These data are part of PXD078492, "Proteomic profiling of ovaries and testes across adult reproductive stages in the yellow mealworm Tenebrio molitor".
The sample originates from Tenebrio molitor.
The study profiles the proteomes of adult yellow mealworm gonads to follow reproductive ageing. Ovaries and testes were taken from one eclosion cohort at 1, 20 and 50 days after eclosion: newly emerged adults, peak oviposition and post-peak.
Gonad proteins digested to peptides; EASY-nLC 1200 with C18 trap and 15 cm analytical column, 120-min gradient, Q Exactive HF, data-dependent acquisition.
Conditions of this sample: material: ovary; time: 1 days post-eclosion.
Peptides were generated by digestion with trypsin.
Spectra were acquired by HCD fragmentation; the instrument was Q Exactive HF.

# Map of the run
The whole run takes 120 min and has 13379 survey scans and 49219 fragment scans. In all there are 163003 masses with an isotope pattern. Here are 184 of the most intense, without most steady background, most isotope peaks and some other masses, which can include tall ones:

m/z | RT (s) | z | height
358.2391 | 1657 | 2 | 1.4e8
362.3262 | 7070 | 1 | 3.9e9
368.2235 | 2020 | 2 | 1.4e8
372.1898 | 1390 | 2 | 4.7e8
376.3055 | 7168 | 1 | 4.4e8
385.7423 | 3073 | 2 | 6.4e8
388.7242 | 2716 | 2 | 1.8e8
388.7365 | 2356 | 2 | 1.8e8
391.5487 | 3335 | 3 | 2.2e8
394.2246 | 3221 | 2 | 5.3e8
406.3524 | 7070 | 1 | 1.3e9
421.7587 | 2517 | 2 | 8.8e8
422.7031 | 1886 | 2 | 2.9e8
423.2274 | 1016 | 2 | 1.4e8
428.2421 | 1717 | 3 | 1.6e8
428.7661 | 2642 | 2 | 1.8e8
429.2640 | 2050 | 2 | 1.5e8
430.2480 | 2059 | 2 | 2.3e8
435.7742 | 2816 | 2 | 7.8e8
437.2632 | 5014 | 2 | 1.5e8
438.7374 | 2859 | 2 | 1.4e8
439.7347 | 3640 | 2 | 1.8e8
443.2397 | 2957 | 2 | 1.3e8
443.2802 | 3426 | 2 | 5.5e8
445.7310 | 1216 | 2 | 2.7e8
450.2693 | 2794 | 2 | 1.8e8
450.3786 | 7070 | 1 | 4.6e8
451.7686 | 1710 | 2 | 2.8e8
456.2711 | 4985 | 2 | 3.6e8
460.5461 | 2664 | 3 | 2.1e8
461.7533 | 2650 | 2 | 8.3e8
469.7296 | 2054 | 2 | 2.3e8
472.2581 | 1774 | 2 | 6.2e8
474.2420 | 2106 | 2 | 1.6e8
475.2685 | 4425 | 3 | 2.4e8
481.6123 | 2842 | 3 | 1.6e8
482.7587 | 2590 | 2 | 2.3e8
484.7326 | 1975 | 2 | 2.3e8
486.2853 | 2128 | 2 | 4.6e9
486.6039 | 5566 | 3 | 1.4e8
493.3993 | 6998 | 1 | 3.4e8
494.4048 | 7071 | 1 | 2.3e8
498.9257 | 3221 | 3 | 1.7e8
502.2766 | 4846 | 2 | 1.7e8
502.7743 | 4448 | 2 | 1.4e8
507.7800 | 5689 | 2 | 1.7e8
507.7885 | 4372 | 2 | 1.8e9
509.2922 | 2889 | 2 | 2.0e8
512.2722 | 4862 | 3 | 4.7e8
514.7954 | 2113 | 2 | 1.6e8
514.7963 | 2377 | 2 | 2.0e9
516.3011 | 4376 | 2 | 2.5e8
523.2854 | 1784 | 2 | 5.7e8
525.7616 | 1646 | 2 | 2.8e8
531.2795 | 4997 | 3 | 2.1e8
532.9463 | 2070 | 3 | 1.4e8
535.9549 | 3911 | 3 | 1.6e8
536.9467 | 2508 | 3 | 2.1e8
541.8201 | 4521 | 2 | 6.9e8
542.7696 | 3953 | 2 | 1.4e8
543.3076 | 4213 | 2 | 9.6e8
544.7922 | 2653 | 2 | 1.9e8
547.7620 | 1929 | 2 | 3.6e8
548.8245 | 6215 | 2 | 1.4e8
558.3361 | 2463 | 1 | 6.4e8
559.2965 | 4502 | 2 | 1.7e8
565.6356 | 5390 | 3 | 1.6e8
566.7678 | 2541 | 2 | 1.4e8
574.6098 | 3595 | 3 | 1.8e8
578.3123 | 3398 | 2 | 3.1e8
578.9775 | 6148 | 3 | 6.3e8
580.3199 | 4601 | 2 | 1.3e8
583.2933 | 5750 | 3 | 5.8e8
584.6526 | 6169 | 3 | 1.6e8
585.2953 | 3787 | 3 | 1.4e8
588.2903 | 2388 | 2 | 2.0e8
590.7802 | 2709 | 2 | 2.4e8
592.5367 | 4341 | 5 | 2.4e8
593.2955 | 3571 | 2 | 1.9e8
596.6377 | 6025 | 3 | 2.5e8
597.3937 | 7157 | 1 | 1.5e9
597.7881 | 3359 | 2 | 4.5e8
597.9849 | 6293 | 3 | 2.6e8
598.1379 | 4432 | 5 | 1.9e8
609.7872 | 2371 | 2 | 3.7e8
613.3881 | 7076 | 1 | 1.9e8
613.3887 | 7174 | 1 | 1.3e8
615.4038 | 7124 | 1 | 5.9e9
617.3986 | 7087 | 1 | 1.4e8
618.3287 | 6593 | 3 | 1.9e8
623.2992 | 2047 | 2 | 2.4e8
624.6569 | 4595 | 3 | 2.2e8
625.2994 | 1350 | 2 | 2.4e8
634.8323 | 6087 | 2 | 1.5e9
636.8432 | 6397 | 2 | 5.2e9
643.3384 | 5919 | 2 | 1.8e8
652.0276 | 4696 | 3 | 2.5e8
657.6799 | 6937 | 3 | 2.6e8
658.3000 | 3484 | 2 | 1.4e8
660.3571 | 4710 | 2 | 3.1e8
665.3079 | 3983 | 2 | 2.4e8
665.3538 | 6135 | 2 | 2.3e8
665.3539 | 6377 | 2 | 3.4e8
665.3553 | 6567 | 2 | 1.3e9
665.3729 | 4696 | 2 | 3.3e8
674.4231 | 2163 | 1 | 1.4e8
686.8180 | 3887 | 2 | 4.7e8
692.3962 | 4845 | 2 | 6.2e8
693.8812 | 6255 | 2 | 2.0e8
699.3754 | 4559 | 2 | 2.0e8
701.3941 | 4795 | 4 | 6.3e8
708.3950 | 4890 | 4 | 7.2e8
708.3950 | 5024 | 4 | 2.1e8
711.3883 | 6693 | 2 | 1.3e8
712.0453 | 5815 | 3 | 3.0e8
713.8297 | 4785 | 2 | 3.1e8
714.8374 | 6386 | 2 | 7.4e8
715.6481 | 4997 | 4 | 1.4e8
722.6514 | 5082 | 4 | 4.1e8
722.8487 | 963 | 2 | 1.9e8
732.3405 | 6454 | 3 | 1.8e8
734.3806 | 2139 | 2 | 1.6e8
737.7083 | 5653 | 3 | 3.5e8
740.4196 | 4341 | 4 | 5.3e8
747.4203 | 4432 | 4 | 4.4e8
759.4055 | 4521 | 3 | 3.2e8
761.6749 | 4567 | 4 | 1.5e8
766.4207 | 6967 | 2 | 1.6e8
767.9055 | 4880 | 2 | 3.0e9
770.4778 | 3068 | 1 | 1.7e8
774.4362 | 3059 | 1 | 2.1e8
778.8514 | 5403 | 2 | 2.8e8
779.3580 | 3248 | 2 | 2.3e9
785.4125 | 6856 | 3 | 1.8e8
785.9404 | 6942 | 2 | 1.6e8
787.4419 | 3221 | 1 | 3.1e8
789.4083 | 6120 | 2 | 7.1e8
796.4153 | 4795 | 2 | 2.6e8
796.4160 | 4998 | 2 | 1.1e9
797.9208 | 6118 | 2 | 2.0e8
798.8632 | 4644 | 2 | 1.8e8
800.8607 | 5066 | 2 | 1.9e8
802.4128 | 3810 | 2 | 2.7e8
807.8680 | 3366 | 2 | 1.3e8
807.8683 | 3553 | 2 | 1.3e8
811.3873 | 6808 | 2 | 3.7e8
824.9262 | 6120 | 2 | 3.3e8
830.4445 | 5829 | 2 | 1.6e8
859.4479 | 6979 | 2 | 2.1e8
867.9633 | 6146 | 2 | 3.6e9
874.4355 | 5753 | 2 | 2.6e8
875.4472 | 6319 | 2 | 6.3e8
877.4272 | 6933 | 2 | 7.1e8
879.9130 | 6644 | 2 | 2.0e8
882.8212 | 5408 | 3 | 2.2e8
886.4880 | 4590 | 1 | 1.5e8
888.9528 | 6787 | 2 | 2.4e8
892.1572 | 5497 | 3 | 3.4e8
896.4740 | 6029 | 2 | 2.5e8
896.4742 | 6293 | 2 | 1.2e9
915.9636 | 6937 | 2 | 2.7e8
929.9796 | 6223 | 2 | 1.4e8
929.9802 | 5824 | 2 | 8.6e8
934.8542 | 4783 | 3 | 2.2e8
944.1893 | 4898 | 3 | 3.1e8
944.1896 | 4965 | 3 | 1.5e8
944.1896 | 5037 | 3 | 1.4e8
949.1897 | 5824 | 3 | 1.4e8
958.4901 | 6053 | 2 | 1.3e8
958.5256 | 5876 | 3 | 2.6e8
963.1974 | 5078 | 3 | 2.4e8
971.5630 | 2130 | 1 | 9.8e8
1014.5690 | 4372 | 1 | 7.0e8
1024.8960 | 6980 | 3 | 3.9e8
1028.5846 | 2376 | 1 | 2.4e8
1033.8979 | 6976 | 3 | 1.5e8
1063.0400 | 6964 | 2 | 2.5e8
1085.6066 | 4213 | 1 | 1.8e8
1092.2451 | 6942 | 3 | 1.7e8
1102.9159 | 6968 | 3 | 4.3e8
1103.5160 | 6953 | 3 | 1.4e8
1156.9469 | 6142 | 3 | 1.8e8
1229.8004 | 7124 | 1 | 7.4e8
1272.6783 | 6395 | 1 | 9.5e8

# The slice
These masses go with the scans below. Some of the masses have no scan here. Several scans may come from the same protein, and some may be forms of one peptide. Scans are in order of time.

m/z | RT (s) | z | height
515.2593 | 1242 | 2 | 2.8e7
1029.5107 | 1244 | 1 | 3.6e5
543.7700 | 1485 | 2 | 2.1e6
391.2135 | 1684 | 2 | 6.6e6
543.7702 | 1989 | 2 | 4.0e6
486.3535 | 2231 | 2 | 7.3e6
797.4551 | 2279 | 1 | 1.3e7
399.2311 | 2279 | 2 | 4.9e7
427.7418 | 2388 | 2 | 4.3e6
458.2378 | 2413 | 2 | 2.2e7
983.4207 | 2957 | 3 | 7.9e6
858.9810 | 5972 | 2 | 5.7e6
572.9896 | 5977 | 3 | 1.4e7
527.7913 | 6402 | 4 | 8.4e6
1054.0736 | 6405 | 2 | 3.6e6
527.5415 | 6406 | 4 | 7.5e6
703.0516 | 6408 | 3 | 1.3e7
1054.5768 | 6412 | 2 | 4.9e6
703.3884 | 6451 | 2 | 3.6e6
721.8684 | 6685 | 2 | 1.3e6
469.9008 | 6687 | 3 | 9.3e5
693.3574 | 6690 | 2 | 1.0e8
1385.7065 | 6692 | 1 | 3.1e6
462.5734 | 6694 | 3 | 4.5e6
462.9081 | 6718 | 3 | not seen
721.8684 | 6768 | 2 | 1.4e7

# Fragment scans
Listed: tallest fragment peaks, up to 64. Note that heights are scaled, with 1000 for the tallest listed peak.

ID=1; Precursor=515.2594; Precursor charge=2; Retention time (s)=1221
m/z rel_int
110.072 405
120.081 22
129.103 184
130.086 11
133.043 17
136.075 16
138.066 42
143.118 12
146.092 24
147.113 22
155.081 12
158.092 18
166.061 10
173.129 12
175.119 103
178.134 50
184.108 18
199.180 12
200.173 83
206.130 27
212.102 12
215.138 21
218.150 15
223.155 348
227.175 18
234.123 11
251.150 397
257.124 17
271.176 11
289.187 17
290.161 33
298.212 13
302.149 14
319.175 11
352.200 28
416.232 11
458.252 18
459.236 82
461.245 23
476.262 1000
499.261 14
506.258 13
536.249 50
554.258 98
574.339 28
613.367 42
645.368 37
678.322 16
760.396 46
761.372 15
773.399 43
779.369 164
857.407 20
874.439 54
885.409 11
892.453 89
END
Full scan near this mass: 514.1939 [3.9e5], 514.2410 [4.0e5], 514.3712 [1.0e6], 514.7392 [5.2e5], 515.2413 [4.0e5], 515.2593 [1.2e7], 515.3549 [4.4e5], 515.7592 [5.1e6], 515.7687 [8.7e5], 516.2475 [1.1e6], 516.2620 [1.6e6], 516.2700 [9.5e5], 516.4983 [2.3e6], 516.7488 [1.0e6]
Assignment: HLTSDPGFR
How sure: very strong
Source protein: Uncharacterized protein (GEV33_006484, A0A8J6LE66)
Fragment matches:
y4 476.262
imm(H) 110.072
b2 251.150
a2 223.155
y7 779.369
y1 175.119
b5 554.258
y8 892.453
y4-NH3 459.236
y8-H2O 874.439
b5-H2O 536.249
b3 352.200
imm(F) 120.081
internal-LT 215.138
y1-NH3 158.092
y4-H2O 458.252
y6 678.322
internal-PGF 302.149
precursor-H2O^2 506.258
internal-PG 155.081

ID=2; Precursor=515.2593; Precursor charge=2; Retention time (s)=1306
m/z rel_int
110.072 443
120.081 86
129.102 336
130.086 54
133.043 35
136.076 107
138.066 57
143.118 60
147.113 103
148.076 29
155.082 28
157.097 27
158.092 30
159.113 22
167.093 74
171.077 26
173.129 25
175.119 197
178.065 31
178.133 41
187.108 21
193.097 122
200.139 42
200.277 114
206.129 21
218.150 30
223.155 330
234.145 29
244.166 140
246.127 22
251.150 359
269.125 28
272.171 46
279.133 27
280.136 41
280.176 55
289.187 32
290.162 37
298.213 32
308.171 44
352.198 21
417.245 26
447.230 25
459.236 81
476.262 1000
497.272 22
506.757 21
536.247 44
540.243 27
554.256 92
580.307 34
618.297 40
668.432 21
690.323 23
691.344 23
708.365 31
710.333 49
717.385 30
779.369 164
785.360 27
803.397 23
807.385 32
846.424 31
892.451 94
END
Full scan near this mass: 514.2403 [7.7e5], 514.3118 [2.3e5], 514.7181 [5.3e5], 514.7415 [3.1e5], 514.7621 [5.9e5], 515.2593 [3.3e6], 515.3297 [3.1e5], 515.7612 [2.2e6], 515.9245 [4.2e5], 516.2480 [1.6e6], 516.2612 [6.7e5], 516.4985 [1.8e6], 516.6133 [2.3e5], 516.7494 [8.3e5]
Same precursor as scan 1. The peaks in common include scan 1's b2, b3, b5, y1, y4, y7 and y8.
Assignment: HLTSDPGFR
How sure: very strong
Source protein: Uncharacterized protein (GEV33_006484, A0A8J6LE66)
Fragment matches:
y4 476.262
imm(H) 110.072
b2 251.150
a2 223.155
y1 175.119
y7 779.369
y8 892.451
b5 554.256
imm(F) 120.081
y4-NH3 459.236
b5-H2O 536.247
y1-NH3 158.092
internal-PG 155.082
b7-H2O 690.323
b3 352.198

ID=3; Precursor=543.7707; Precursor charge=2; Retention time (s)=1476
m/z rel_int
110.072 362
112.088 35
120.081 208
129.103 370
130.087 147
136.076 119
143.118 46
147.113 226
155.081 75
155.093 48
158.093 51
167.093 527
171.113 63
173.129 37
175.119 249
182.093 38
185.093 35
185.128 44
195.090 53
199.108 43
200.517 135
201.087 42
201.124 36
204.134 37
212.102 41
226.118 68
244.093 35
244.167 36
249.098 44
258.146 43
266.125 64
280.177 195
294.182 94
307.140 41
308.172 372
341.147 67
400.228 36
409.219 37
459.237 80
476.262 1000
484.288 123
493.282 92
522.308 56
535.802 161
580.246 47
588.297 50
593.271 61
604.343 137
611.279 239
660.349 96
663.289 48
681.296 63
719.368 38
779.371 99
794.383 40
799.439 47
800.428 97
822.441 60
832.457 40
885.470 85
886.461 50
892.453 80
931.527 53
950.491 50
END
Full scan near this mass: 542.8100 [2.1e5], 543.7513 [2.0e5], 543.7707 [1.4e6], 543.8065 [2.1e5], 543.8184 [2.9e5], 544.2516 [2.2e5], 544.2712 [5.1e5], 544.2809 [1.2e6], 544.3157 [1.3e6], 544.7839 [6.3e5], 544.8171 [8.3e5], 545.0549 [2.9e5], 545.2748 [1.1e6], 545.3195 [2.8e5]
Assignment: H(cam)LTSDPGFR
How sure: weak
Runners-up: (cam)-HLTSDPGFR [weak]
These differ only in where the modification sits.
Source protein: Uncharacterized protein (GEV33_006484, A0A8J6LE66)
Fragment matches, assuming the first:
y4 476.262
a1 167.093
b2 308.172
imm(H) 110.072
y1 175.119
b5 611.279
imm(F) 120.081
a2 280.177
y7 779.371
y4-NH3 459.237
y8 892.453
internal-PG 155.081
b5-H2O 593.271
y1-NH3 158.093
b3 409.219
imm(R-NH3) 112.088

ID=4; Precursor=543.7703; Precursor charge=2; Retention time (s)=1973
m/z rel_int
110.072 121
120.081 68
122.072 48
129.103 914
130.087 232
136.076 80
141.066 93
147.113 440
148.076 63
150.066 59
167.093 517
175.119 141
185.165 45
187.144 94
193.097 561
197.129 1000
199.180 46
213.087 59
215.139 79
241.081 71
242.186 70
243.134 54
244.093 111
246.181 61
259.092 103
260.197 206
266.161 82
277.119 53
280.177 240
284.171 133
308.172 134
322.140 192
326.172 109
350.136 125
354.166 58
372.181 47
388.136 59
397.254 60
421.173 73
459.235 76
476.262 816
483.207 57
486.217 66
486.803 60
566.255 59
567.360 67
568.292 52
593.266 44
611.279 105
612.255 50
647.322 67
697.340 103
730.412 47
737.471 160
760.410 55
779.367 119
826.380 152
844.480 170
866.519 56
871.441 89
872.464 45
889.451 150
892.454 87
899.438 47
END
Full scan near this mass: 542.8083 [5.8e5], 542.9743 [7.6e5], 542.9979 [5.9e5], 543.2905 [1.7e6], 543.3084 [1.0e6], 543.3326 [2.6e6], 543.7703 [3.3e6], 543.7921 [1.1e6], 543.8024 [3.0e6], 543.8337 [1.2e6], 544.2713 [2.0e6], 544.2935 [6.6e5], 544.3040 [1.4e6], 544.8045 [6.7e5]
Compared with scan 1, the neutral mass is about 57.02 Da heavier. Recurring here: scan 1's y1, y4, y7 and y8. Shifted by that mass: scan 1's b2 to 308.172, b5 to 611.279.
Assignment: H(cam)LTSDPGFR
How sure: weak
Runners-up: (cam)-HLTSDPGFR [very weak]
These differ only in where the modification sits.
Source protein: Uncharacterized protein (GEV33_006484, A0A8J6LE66)
Fragment matches, assuming the first:
y4 476.262
a1 167.093
a2 280.177
y1 175.119
b2 308.172
imm(H) 110.072
y7 779.367
b5 611.279
y8 892.454
y4-NH3 459.235
imm(F) 120.081
b5-H2O 593.266

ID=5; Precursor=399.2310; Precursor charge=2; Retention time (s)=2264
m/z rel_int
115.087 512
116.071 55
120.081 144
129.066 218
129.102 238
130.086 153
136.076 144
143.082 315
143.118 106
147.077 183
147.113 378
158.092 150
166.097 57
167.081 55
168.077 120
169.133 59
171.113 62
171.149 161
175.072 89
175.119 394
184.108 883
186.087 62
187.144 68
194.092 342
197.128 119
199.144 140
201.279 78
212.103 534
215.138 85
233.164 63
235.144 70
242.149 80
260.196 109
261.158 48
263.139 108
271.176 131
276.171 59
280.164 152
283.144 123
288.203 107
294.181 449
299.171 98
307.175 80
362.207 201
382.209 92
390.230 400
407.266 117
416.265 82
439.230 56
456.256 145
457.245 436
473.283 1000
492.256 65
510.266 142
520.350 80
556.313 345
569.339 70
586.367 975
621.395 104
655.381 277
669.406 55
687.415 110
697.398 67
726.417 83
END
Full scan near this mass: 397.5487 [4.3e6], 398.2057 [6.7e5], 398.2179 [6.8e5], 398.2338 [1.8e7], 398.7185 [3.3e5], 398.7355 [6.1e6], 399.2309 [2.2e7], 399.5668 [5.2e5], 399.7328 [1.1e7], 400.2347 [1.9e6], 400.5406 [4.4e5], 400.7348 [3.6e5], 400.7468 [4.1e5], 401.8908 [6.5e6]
Assignment: AAVVYFK
How sure: very strong
Source protein: Uncharacterized protein (GEV33_006484, A0A8J6LE66)
Fragment matches:
a2 115.087
y2 294.181
y3 457.245
precursor-H2O^2 390.230
y1 147.113
y4 556.313
b2 143.082
y5 655.381
y1-H2O 129.102
internal-VVY 362.207
y1-NH3 130.086
imm(Y) 136.076
imm(F) 120.081
y6 726.417
b3 242.149
y2-H2O 276.171

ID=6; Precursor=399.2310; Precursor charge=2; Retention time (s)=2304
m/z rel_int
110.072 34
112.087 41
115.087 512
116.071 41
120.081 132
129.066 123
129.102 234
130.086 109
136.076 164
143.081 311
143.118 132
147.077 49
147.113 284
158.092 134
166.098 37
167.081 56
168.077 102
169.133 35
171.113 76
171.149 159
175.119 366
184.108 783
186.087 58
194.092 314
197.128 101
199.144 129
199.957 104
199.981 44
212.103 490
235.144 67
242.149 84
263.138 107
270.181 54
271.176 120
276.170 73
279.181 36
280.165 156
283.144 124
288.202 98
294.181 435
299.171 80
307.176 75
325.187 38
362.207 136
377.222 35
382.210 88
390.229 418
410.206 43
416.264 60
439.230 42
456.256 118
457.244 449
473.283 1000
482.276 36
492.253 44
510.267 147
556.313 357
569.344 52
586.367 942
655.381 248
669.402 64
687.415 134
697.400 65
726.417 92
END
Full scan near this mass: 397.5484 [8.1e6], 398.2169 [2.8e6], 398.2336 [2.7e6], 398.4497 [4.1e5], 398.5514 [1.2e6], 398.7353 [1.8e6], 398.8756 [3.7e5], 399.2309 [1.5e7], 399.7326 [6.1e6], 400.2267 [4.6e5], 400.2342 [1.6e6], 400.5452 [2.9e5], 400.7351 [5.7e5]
The same precursor as scan 5. Shared peaks include scan 5's b2, b3, y1, y2, y3, y4, y5 and y6.
Assignment: AAVVYFK
How sure: very strong
Source protein: Uncharacterized protein (GEV33_006484, A0A8J6LE66)
Fragment matches:
a2 115.087
y3 457.244
y2 294.181
precursor-H2O^2 390.229
y4 556.313
b2 143.081
y1 147.113
y5 655.381
y1-H2O 129.102
imm(Y) 136.076
internal-VVY 362.207
imm(F) 120.081
y1-NH3 130.086
y6 726.417
b3 242.149
y2-H2O 276.170
internal-AVV 270.181
internal-VYF 410.206
y3-H2O 439.230

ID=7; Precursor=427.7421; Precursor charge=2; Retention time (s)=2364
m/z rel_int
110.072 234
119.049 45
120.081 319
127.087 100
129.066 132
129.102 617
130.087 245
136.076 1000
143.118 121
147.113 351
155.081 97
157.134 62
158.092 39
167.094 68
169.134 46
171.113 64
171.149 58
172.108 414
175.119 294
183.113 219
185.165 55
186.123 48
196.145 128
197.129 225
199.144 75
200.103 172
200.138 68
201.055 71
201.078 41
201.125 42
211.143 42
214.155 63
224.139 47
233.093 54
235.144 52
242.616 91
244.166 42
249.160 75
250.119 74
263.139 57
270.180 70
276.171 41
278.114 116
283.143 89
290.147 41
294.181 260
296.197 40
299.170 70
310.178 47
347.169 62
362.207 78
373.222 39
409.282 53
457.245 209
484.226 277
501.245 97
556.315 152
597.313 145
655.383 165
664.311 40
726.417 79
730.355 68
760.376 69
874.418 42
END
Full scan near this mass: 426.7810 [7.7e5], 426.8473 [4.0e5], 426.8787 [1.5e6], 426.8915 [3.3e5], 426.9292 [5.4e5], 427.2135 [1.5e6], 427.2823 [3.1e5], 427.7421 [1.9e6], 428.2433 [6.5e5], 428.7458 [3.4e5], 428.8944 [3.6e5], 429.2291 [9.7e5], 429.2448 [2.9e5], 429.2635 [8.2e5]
Against scan 5, the neutral mass is about 57.02 Da heavier. The peaks in common include scan 5's y1, y2, y3, y4, y5 and y6. Moved by the same mass: that scan's b2 to 200.103, b3 to 299.170.
Assignment: (cam)-AAVVYFK
How sure: strong
Source protein: Uncharacterized protein (GEV33_006484, A0A8J6LE66)
Fragment matches:
imm(Y) 136.076
y1-H2O 129.102
a2 172.108
y1 147.113
imm(F) 120.081
y2 294.181
y1-NH3 130.087
y3 457.245
b2 200.103
y5 655.383
y4 556.315
b1 129.066
internal-AV-CO 143.118
y6 726.417
internal-VVY 362.207
internal-VV 199.144
internal-AVV 270.180
b3 299.170
internal-AV 171.113
internal-VV-CO 171.149
internal-VY 263.139
internal-VY-CO 235.144
y2-H2O 276.171

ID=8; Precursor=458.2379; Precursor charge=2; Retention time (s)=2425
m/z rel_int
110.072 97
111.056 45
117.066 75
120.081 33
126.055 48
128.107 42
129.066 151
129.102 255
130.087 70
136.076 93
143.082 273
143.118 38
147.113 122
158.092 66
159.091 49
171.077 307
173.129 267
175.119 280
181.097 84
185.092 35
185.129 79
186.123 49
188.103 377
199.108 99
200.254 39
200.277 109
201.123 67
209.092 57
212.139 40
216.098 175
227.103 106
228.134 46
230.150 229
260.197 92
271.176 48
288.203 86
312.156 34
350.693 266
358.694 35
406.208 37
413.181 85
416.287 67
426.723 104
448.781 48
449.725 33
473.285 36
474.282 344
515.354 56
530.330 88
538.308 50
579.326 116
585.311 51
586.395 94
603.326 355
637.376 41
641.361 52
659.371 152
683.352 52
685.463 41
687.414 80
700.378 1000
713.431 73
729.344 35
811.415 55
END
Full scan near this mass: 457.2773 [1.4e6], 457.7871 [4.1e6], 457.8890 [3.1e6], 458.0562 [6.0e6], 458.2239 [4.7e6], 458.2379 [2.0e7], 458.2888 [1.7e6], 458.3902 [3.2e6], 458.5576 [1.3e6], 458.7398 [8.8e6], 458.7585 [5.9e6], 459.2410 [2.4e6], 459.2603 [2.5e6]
Assignment: NTPEWIR
How sure: very strong
Source protein: Uncharacterized protein (GEV33_006484, A0A8J6LE66)
Fragment matches:
y5 700.378
a2 188.103
y4 603.326
y3 474.282
y1 175.119
y5^2 350.693
b2 216.098
internal-PE 227.103
internal-TP 199.108
y2 288.203
internal-PEW 413.181
internal-TP-H2O 181.097
y1-NH3 158.092
internal-PE-H2O 209.092
y5-NH3 683.352
y4-H2O 585.311
imm(W) 159.091
y2-NH3 271.176
precursor-NH3^2 449.725

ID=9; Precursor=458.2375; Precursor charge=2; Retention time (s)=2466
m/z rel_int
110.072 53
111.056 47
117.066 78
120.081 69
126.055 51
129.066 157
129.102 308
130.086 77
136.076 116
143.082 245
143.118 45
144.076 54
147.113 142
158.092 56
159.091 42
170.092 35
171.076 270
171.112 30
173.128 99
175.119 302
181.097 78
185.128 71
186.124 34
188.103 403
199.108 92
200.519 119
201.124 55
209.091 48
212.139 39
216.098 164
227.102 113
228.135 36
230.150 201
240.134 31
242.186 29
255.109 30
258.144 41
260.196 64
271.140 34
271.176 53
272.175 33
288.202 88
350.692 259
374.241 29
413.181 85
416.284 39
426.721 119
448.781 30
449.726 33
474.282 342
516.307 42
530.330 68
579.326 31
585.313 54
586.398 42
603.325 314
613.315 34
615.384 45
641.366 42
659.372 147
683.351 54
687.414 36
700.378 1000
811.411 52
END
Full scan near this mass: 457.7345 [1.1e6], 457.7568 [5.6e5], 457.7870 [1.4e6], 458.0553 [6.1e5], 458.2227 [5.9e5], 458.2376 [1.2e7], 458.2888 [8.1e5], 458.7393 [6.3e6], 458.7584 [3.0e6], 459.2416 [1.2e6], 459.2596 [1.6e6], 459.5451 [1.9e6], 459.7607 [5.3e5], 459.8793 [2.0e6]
The same precursor as scan 8. Shared peaks include scan 8's b2, y1, y2, y3, y4, y5 and y5^2.
Assignment: NTPEWIR
How sure: very strong
Source protein: Uncharacterized protein (GEV33_006484, A0A8J6LE66)
Fragment matches:
y5 700.378
a2 188.103
y3 474.282
y4 603.325
y1 175.119
y5^2 350.692
b2 216.098
internal-PE 227.102
internal-TP 199.108
y2 288.202
internal-PEW 413.181
internal-TP-H2O 181.097
y1-NH3 158.092
y5-NH3 683.351
y4-H2O 585.313
y2-NH3 271.176
internal-PE-H2O 209.091
imm(W) 159.091
precursor-NH3^2 449.726
internal-TP-CO 171.112

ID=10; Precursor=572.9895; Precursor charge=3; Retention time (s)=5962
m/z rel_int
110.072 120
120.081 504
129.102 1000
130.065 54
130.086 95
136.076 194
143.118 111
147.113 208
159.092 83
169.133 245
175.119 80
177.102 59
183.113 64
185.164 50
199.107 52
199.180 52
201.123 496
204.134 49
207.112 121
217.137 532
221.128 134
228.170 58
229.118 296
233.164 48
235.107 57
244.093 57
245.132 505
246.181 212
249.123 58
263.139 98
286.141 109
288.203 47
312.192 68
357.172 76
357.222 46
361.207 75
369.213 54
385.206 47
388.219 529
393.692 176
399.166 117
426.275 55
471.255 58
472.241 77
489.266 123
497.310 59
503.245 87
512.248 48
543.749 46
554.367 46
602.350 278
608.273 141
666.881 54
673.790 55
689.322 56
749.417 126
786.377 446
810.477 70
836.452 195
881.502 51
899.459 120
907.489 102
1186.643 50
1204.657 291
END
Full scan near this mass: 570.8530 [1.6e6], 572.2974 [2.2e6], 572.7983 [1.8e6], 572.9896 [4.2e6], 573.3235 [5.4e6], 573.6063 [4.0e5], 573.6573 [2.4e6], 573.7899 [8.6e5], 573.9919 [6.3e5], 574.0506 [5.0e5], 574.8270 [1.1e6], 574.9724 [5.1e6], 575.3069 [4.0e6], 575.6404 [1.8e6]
Assignment: VEGVKPSLASFLQDVK
How sure: very strong
Source protein: Uncharacterized protein (GEV33_006484, A0A8J6LE66)
Fragment matches:
y1-H2O 129.102
imm(F) 120.081
a2 201.123
b2 229.118
y11 1204.657
y5 602.350
y2 246.181
y1 147.113
y7 836.452
y6 749.417
y4 489.266
b3 286.141
y8 907.489
y1-NH3 130.086
y4-NH3 472.241
y3 361.207
b8 810.477
y2-H2O 228.170
y4-H2O 471.255
y12^2 666.881
internal-PSLA 369.213
b9 881.502
y11-H2O 1186.643
b4 385.206

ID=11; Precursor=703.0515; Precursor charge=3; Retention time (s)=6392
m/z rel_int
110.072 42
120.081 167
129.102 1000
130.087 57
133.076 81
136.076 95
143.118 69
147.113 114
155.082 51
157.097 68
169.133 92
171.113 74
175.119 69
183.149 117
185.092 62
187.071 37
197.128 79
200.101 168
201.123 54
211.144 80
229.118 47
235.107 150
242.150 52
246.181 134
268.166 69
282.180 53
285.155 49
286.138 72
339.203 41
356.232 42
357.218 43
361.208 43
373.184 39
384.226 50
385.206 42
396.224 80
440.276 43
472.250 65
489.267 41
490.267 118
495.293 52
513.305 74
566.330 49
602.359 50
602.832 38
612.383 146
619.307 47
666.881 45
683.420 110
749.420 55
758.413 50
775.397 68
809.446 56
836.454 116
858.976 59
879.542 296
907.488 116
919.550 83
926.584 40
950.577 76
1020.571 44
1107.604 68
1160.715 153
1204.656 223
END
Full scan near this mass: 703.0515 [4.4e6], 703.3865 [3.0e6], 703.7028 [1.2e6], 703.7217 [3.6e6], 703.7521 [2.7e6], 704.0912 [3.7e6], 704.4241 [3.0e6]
Relative to scan 10, the neutral mass is about 390.19 Da heavier. Shared peaks include scan 10's y2, y3, y4, y6, y7, y8, y11 and y12^2. Moved by the same mass: that scan's b2 to 619.307 (b5 here), b4 to 775.397 (b7 here).
Assignment: DFKVEGVKPSLASFLQDVK
How sure: very strong
Source protein: Uncharacterized protein (GEV33_006484, A0A8J6LE66)
Fragment matches:
y1-H2O 129.102
y11 1204.656
imm(F) 120.081
a2 235.107
y2 246.181
b4 490.267
y7 836.454
y8 907.488
y1 147.113
internal-VEG 286.138
b7 775.397
y10 1107.604
y16^2 858.976
y1-NH3 130.087
y15^2 809.446
y6 749.420
b5 619.307
y12^2 666.881
y9 1020.571
y3 361.208
internal-VEGV 385.206
y4 489.267
b3-H2O 373.184
y11^2 602.832

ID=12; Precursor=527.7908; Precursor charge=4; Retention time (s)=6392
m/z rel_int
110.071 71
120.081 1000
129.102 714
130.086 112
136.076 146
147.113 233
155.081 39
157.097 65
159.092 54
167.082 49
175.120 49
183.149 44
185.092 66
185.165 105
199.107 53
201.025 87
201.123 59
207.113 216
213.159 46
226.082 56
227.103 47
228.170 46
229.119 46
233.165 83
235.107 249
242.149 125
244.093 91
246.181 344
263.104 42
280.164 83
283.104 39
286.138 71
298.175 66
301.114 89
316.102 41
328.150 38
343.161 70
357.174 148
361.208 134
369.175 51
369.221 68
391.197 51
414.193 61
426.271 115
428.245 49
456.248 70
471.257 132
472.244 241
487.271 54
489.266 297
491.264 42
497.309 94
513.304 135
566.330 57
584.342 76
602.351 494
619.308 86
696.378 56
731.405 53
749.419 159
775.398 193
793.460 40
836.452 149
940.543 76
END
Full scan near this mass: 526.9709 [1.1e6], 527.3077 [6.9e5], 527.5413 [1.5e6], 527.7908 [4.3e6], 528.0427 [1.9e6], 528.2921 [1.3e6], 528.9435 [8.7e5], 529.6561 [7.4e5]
Assignment: DFKVEGVKPSLASFLQDVK picked at isotope +1
How sure: very strong
Source protein: Uncharacterized protein (GEV33_006484, A0A8J6LE66)
Fragment matches:
imm(F) 120.081
y1-H2O 129.102
y5 602.351
y2 246.181
y4 489.266
a2 235.107
y4-NH3 472.244
y1 147.113
b7 775.398
y6 749.419
y7 836.452
internal-LQD 357.174
y3 361.208
y4-H2O 471.257
internal-LQ 242.149
internal-KPSL 426.271
y1-NH3 130.086
internal-QD 244.093
b5 619.308
internal-PSL-H2O 280.164
y5-H2O 584.342
internal-VEG 286.138
internal-LQDV 456.248
internal-QDV 343.161
internal-PS 185.092
internal-PSL 298.175
internal-GV 157.097
internal-SL 201.123
y6-H2O 731.405
b3 391.197
internal-PS-H2O 167.082
internal-VE 229.119
y2-H2O 228.170
b2 263.104

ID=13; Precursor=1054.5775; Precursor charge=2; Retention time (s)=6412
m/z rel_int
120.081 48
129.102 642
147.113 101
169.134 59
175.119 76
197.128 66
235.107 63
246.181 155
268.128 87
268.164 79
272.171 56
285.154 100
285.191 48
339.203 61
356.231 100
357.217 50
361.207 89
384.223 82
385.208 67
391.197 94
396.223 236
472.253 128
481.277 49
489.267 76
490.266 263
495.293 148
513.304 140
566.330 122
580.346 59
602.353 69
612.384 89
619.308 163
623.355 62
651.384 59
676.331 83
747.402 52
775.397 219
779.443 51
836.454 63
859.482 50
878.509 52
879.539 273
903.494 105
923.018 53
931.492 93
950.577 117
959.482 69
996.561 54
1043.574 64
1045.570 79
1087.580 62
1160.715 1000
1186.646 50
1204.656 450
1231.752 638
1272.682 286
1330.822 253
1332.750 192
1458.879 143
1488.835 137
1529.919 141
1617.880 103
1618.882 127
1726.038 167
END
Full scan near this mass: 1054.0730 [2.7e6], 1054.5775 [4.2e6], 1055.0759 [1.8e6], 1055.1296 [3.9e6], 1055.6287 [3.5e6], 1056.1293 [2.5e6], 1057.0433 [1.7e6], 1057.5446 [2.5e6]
Assignment: DFKVEGVKPSLASFLQDVK picked at isotope +1
How sure: very strong
Source protein: Uncharacterized protein (GEV33_006484, A0A8J6LE66)
Fragment matches:
y1-H2O 129.102
y11 1204.656
b4 490.266
b7 775.397
y12 1332.750
b5 619.308
y2 246.181
y14 1488.835
b4-H2O 472.253
b15 1618.882
b8 903.494
y15 1617.880
y1 147.113
b3 391.197
b17^2 931.492
y3 361.207
b6 676.331
precursor-NH3^2 1045.570
y4 489.267
y5 602.353
internal-VEGV 385.208
a2 235.107
y7 836.454
b10 1087.580
y18^2 996.561
a7 747.402
y11-H2O 1186.646
internal-GVK 285.191
imm(F) 120.081

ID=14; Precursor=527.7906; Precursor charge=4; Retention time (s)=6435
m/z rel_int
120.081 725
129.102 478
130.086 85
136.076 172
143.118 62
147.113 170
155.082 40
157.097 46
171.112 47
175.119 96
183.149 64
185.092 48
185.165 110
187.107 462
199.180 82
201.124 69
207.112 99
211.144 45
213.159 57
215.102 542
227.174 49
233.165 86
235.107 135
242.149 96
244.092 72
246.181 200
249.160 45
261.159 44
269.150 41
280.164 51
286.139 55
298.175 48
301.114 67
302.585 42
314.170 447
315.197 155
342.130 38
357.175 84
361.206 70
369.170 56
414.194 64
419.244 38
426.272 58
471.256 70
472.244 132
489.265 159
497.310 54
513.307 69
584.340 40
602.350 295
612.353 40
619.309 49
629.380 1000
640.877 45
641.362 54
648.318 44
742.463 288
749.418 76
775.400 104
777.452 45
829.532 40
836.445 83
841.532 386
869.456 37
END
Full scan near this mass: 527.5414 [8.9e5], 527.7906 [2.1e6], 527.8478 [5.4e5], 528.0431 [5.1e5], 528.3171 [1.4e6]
Assignment: DFKVEGVKPSLASFLQDVK picked at isotope +1
How sure: very strong
Source protein: Uncharacterized protein (GEV33_006484, A0A8J6LE66)
Fragment matches:
imm(F) 120.081
y1-H2O 129.102
y5 602.350
y2 246.181
y1 147.113
y4 489.265
a2 235.107
y4-NH3 472.244
b7 775.400
y1-NH3 130.086
internal-LQD 357.175
y7 836.445
y6 749.418
y4-H2O 471.256
y3 361.206
internal-KPSL 426.272
internal-VEG 286.139
internal-PSL-H2O 280.164
b5 619.309
internal-PSL 298.175
y5-H2O 584.340

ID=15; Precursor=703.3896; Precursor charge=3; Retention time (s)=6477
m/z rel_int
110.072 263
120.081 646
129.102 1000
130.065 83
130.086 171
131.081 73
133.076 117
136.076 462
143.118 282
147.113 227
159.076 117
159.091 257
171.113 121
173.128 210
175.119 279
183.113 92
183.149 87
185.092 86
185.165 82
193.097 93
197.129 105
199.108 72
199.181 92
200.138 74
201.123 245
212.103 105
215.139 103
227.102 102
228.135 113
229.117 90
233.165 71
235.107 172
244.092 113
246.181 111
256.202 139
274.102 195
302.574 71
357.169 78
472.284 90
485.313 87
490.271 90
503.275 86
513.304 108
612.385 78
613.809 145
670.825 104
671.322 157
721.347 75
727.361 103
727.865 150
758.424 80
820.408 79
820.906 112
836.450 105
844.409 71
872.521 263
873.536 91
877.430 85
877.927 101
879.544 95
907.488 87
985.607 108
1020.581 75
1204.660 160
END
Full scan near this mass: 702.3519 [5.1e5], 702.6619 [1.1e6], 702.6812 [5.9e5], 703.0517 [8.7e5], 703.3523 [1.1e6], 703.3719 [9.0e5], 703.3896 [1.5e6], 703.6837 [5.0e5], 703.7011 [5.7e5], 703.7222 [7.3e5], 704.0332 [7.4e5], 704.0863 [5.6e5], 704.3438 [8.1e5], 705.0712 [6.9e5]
Assignment: DFKVEGVKPSLASFLQDVK picked at isotope +1
How sure: strong
Source protein: Uncharacterized protein (GEV33_006484, A0A8J6LE66)
Fragment matches:
y1-H2O 129.102
imm(F) 120.081
y1 147.113
a2 235.107
y1-NH3 130.086
y11 1204.660
y2 246.181
y7 836.450
b4 490.271
y8 907.488
y9 1020.581

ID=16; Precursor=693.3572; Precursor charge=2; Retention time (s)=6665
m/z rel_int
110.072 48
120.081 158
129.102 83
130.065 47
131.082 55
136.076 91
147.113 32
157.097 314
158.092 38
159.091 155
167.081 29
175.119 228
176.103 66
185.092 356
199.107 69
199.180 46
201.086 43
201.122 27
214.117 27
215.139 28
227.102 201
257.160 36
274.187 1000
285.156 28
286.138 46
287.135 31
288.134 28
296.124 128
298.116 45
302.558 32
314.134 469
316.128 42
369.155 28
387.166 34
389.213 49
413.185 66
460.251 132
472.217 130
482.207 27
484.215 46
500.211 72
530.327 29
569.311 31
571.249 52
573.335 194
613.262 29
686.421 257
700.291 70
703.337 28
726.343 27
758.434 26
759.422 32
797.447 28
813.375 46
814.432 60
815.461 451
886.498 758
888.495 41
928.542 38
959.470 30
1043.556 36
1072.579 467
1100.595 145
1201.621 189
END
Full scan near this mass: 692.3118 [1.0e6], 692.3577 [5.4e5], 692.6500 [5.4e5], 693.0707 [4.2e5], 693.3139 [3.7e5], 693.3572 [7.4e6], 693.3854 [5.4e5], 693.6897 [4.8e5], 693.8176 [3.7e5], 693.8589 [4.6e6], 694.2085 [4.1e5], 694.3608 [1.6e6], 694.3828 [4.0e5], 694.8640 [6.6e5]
Assignment: SPEWAELIADVR
How sure: very strong
Source protein: Uncharacterized protein (GEV33_006484, A0A8J6LE66)
Fragment matches:
y2 274.187
y8 886.498
b3 314.134
y9 1072.579
y7 815.461
b2 185.092
a2 157.097
y6 686.421
y1 175.119
internal-PE 227.102
y5 573.335
y10 1201.621
imm(W) 159.091
y4 460.251
a4 472.217
b3-H2O 296.124
b4 500.211
b6 700.291
internal-PE-CO 199.107
internal-PEW 413.185
b5 571.249
y3 389.213
a3 286.138
internal-PEWA 484.215
b7 813.375
internal-EW-H2O 298.116
internal-AE 201.086
internal-EW 316.128
y1-NH3 158.092
y2-NH3 257.160
internal-EWA 387.166
internal-PEWAE 613.262
b2-H2O 167.081
internal-EWA-H2O 369.155
y7-H2O 797.447
internal-EW-CO 288.134
internal-PEWAEL 726.343
b4-H2O 482.207

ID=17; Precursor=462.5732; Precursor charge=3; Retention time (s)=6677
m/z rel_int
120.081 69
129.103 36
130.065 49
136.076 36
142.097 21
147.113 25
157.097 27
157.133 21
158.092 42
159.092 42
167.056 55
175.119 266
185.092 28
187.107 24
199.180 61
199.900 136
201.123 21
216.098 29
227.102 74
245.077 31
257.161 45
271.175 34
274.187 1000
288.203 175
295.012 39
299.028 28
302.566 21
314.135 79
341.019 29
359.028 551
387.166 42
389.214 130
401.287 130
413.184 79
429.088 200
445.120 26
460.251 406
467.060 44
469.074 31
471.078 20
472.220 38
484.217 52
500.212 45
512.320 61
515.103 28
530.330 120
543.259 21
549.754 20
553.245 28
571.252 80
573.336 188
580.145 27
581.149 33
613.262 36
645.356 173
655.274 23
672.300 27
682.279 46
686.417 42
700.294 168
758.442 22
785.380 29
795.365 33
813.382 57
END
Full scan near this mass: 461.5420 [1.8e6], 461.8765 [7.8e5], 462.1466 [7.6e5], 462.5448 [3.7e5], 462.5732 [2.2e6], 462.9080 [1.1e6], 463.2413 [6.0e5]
Same neutral mass as scan 16, at another charge and at about the same time. Shared peaks include that scan's b6, b7, y1, y2, y3, y4, y5 and y6.
Assignment: SPEWAELIADVR
How sure: very strong
Source protein: Uncharacterized protein (GEV33_006484, A0A8J6LE66)
Fragment matches:
y2 274.187
y4 460.251
y1 175.119
y5 573.336
b6 700.294
y3 389.214
b5 571.252
internal-PEW 413.184
b3 314.135
internal-PE 227.102
b7 813.382
internal-PEWA 484.217
b6-H2O 682.279
y2-NH3 257.161
b4 500.212
internal-EWA 387.166
imm(W) 159.092
y6 686.417
y1-NH3 158.092
a4 472.220
internal-PEWAE 613.262
b7-H2O 795.365
a7 785.380
b2 185.092
b5-H2O 553.245
a6 672.300
a2 157.097
a5 543.259

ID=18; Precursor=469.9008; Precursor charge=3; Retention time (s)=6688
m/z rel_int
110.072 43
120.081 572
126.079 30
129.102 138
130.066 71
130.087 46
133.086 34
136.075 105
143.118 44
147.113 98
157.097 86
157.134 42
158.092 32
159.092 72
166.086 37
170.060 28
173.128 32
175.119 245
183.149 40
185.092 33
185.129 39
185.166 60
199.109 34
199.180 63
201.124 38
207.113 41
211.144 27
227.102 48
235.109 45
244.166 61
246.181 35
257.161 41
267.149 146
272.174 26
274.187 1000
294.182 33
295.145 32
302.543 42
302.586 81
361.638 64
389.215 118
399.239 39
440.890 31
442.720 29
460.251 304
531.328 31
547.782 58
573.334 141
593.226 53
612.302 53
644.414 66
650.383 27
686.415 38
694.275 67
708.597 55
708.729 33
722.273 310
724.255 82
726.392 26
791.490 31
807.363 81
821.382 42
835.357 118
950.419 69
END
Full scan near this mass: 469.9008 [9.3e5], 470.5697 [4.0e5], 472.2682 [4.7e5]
Relative to scan 16, the neutral mass is about 21.98 Da heavier. Recurring here: scan 16's b2, y1, y2, y3, y4, y5 and y6. Moved by the same mass: scan 16's b6 to 722.273, b7 to 835.357.
Assignment: SPEWAELIADVR with a sodium ion in place of a proton (+21.982 Da); the site is not settled
How sure: strong
Source protein: Uncharacterized protein (GEV33_006484, A0A8J6LE66)
Fragment matches:
y2 274.187
b6 722.273
y4 460.251
y1 175.119
y5 573.334
b7 835.357
y3 389.215
a2 157.097
a7 807.363
imm(W) 159.092
a6 694.275
y9^2 547.782
y10^2 612.302
internal-PE 227.102
internal-IA-CO 157.134
y2-NH3 257.161
internal-IA 185.129
y6 686.415
internal-PE-CO 199.109
b2 185.092
y1-NH3 158.092
y11^3 440.890

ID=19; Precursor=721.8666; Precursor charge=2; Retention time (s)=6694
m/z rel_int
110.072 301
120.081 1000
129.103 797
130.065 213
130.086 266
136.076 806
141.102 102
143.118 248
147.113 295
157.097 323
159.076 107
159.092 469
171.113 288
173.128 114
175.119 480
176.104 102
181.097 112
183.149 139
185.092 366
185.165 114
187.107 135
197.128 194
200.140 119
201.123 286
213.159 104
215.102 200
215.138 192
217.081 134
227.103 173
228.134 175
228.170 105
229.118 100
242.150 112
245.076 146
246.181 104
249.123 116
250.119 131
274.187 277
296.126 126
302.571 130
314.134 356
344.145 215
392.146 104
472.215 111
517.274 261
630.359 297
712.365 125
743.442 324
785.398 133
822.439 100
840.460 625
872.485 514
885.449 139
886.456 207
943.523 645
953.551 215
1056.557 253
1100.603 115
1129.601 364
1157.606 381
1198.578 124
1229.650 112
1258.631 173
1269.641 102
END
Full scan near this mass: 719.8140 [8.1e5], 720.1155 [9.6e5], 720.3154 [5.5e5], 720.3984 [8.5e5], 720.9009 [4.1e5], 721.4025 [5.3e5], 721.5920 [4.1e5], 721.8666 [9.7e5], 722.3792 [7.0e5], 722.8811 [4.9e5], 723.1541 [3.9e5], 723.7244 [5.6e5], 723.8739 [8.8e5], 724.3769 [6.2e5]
Compared with scan 16, the neutral mass is about 57.02 Da heavier. Shared peaks include that scan's b2, b3, y1 and y2. Shifted by that mass: scan 16's y4 to 517.274, y5 to 630.359, y6 to 743.442, y7 to 872.485, y8 to 943.523.
Assignment: SPEWAELIAD(cam)VR
How sure: moderate
Source protein: Uncharacterized protein (GEV33_006484, A0A8J6LE66), if the peptide is right
Fragment matches:
y8 943.523
y7 872.485
y1 175.119
imm(W) 159.092
b2 185.092
y9 1129.601
b3 314.134
y6 743.442
a2 157.097
y5 630.359
y2 274.187
y4 517.274
b3-H2O 296.126

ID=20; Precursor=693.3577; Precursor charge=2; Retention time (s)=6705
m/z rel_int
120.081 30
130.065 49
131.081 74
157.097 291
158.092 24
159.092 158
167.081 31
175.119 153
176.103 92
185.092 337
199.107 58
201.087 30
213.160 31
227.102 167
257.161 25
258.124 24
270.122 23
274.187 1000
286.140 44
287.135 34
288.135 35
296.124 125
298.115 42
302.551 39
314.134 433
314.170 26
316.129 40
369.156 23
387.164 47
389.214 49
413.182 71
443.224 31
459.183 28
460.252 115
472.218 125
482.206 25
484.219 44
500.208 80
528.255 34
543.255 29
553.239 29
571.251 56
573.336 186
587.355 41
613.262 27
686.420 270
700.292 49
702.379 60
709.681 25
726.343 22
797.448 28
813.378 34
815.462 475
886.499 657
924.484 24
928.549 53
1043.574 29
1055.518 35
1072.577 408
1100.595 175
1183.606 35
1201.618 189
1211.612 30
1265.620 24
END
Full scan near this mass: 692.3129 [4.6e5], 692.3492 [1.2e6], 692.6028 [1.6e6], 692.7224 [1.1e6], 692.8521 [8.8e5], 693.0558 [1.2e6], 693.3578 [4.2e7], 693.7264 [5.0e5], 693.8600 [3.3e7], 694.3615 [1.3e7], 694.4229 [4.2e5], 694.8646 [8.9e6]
The same precursor as scan 16. Shared peaks include that scan's y3, y4, y5, y6, y7, y8, y9 and y10.
Assignment: SPEWAELIADVR
How sure: very strong
Source protein: Uncharacterized protein (GEV33_006484, A0A8J6LE66)
Fragment matches:
y2 274.187
y8 886.499
y7 815.462
b3 314.134
y9 1072.577
b2 185.092
a2 157.097
y6 686.420
y10 1201.618
y5 573.336
internal-PE 227.102
imm(W) 159.092
y1 175.119
b3-H2O 296.124
a4 472.218
y4 460.252
b4 500.208
internal-PEW 413.182
internal-PE-CO 199.107
b5 571.251
y3 389.214
b6 700.292
internal-EWA 387.164
a3 286.140
internal-PEWA 484.219
internal-EW 316.129
y10-H2O 1183.606
internal-EW-CO 288.135
b7 813.378
y4-NH3 443.224
b2-H2O 167.081
internal-AE 201.087
a5 543.255
b5-H2O 553.239
y7-H2O 797.448
internal-PEWAE 613.262
internal-AEL 314.170
y2-NH3 257.161
b4-H2O 482.206
internal-WA 258.124
y1-NH3 158.092
internal-EWA-H2O 369.156
internal-PEWAEL 726.343

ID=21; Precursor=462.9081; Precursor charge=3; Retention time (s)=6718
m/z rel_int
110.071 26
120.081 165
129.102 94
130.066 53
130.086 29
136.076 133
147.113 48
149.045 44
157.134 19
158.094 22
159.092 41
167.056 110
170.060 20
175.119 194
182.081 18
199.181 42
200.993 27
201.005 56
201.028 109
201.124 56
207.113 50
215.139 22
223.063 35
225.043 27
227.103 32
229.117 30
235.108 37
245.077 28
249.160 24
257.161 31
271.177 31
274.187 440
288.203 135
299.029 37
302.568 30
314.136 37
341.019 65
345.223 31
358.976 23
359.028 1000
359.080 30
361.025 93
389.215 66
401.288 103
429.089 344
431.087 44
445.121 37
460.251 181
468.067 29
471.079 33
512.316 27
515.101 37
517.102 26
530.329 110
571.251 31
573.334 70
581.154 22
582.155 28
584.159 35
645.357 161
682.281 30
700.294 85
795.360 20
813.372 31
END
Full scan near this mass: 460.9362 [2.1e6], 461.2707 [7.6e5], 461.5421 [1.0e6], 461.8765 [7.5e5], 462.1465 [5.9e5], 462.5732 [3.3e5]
Assignment: SPEWAELIADVR picked at isotope +1
How sure: very strong
Source protein: Uncharacterized protein (GEV33_006484, A0A8J6LE66)
Fragment matches:
y2 274.187
y1 175.119
y4 460.251
b6 700.294
y5 573.334
y3 389.215
imm(W) 159.092
b3 314.136
b7 813.372
b5 571.251
y2-NH3 257.161
b6-H2O 682.281
y1-NH3 158.094
b7-H2O 795.360

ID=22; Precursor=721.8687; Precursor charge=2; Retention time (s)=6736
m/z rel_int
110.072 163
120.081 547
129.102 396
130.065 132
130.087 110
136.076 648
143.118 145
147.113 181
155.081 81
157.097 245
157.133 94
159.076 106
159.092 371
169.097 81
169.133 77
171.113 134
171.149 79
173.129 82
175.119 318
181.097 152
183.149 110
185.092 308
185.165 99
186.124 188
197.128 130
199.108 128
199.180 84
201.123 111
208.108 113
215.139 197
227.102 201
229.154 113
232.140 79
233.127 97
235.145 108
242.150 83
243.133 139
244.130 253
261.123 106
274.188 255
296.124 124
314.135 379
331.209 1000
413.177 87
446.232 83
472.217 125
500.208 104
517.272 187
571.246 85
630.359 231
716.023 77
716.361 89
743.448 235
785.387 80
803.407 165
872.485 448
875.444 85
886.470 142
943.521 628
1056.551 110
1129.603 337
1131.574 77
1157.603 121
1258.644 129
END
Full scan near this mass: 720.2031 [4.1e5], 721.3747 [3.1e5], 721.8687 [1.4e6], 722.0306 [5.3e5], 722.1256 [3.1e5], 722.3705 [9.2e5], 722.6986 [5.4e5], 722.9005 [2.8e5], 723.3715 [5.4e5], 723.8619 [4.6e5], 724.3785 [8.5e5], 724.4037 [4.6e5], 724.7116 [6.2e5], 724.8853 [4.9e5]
Relative to scan 20, this peptide measures about 57.02 Da heavier. Shared peaks include that scan's b2, b3, b5, y1 and y2. Moved by the same mass: scan 20's y3 to 446.232, y4 to 517.272, y5 to 630.359, y6 to 743.448, y7 to 872.485.
Assignment: SPEWAELIAD(cam)VR
How sure: moderate
Source protein: Uncharacterized protein (GEV33_006484, A0A8J6LE66), if the peptide is right
Fragment matches:
y8 943.521
y7 872.485
b3 314.135
imm(W) 159.092
y9 1129.603
y1 175.119
b2 185.092
y2 274.188
a2 157.097
y6 743.448
y5 630.359
y4 517.272
y10 1258.644
b3-H2O 296.124
b5 571.246
y3 446.232

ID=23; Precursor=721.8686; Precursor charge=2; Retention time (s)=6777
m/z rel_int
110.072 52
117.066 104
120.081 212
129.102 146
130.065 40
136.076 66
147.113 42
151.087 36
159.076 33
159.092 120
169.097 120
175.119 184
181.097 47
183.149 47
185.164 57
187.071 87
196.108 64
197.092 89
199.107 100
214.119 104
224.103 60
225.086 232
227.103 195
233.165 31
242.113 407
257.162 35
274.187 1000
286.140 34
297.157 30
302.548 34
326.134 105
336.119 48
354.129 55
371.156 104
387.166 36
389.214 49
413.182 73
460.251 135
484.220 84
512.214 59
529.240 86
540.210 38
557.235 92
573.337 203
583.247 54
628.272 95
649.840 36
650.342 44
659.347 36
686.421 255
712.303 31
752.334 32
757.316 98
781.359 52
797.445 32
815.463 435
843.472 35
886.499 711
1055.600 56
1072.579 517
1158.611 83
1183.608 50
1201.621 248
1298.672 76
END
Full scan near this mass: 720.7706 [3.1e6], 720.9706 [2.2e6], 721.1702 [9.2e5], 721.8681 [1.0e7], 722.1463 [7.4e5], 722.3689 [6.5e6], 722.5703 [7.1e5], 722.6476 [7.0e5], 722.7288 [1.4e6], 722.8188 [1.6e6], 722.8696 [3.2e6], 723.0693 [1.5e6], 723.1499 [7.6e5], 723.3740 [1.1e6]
Relative to scan 20, this peptide measures about 57.02 Da heavier. Recurring here: scan 20's y3, y4, y5, y6, y7, y8, y9 and y10. Shifted by that mass: scan 20's b2 to 242.113, b3 to 371.156, b4 to 557.235, b5 to 628.272, b6 to 757.316.
Assignment: (cam)-SPEWAELIADVR
How sure: moderate
Source protein: Uncharacterized protein (GEV33_006484, A0A8J6LE66), if the peptide is right
Fragment matches:
y2 274.187
y8 886.499
y9 1072.579
y7 815.463
b2 242.113
y6 686.421
y10 1201.621
y5 573.337
internal-PE 227.103
y1 175.119
y4 460.251
imm(W) 159.092
a2 214.119
b3 371.156
a1 117.066
internal-PE-CO 199.107
b6 757.316
b5 628.272
b4 557.235
internal-AD 187.071
a4 529.240
internal-PEWA 484.220
y11 1298.672
internal-PEW 413.182
b2-H2O 224.103
y10-H2O 1183.608
y3 389.214
y11^2 13C 650.342
internal-EWA 387.166
y11^2 649.840
y2-NH3 257.162
internal-ADV 286.140
internal-AD-CO 159.076
y7-H2O 797.445

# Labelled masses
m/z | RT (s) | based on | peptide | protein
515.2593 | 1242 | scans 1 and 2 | HLTSDPGFR | Uncharacterized protein (A0A8J6LE66)
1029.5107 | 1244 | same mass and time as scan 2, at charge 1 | HLTSDPGFR | Uncharacterized protein (A0A8J6LE66)
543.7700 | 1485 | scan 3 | H(cam)LTSDPGFR (site uncertain) | Uncharacterized protein (A0A8J6LE66)
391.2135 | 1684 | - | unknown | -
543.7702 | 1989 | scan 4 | H(cam)LTSDPGFR (site uncertain) | Uncharacterized protein (A0A8J6LE66)
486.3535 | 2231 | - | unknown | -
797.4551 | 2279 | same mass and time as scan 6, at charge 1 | AAVVYFK | Uncharacterized protein (A0A8J6LE66)
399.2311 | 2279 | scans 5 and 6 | AAVVYFK | Uncharacterized protein (A0A8J6LE66)
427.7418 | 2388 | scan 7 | (cam)-AAVVYFK | Uncharacterized protein (A0A8J6LE66)
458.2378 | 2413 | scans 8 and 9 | NTPEWIR | Uncharacterized protein (A0A8J6LE66)
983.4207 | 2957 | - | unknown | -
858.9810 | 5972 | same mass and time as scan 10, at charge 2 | VEGVKPSLASFLQDVK | Uncharacterized protein (A0A8J6LE66)
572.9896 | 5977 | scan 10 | VEGVKPSLASFLQDVK | Uncharacterized protein (A0A8J6LE66)
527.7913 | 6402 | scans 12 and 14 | DFKVEGVKPSLASFLQDVK picked at isotope +1 | Uncharacterized protein (A0A8J6LE66)
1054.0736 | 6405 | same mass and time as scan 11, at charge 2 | DFKVEGVKPSLASFLQDVK | Uncharacterized protein (A0A8J6LE66)
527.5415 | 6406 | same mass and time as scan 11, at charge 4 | DFKVEGVKPSLASFLQDVK | Uncharacterized protein (A0A8J6LE66)
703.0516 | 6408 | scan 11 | DFKVEGVKPSLASFLQDVK | Uncharacterized protein (A0A8J6LE66)
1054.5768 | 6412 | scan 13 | DFKVEGVKPSLASFLQDVK picked at isotope +1 | Uncharacterized protein (A0A8J6LE66)
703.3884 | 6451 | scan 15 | DFKVEGVKPSLASFLQDVK picked at isotope +1 | Uncharacterized protein (A0A8J6LE66)
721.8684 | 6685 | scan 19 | SPEWAELIAD(cam)VR (uncertain) | Uncharacterized protein (A0A8J6LE66), if the peptide is right
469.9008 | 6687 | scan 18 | SPEWAELIADVR plus a sodium ion in place of a proton (+21.982 Da), site not determined | Uncharacterized protein (A0A8J6LE66)
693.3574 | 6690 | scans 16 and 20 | SPEWAELIADVR | Uncharacterized protein (A0A8J6LE66)
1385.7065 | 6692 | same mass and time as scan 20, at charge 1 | SPEWAELIADVR | Uncharacterized protein (A0A8J6LE66)
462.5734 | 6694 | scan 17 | SPEWAELIADVR | Uncharacterized protein (A0A8J6LE66)
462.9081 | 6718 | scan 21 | SPEWAELIADVR picked at isotope +1 | Uncharacterized protein (A0A8J6LE66)
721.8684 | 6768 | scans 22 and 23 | (cam)-SPEWAELIADVR (uncertain) | Uncharacterized protein (A0A8J6LE66), if the peptide is right

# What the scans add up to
- Scans 1, 2, 3, 4, 5, 6, 7, 8, 9, 10, 11, 12, 13, 14, 15, 16, 17, 18, 20 and 21: 6 peptides of Uncharacterized protein (GEV33_006484, A0A8J6LE66). These scans cover residues 49-83 and 113-131 of its 1602 residues. Scans 19, 22 and 23 may belong here too.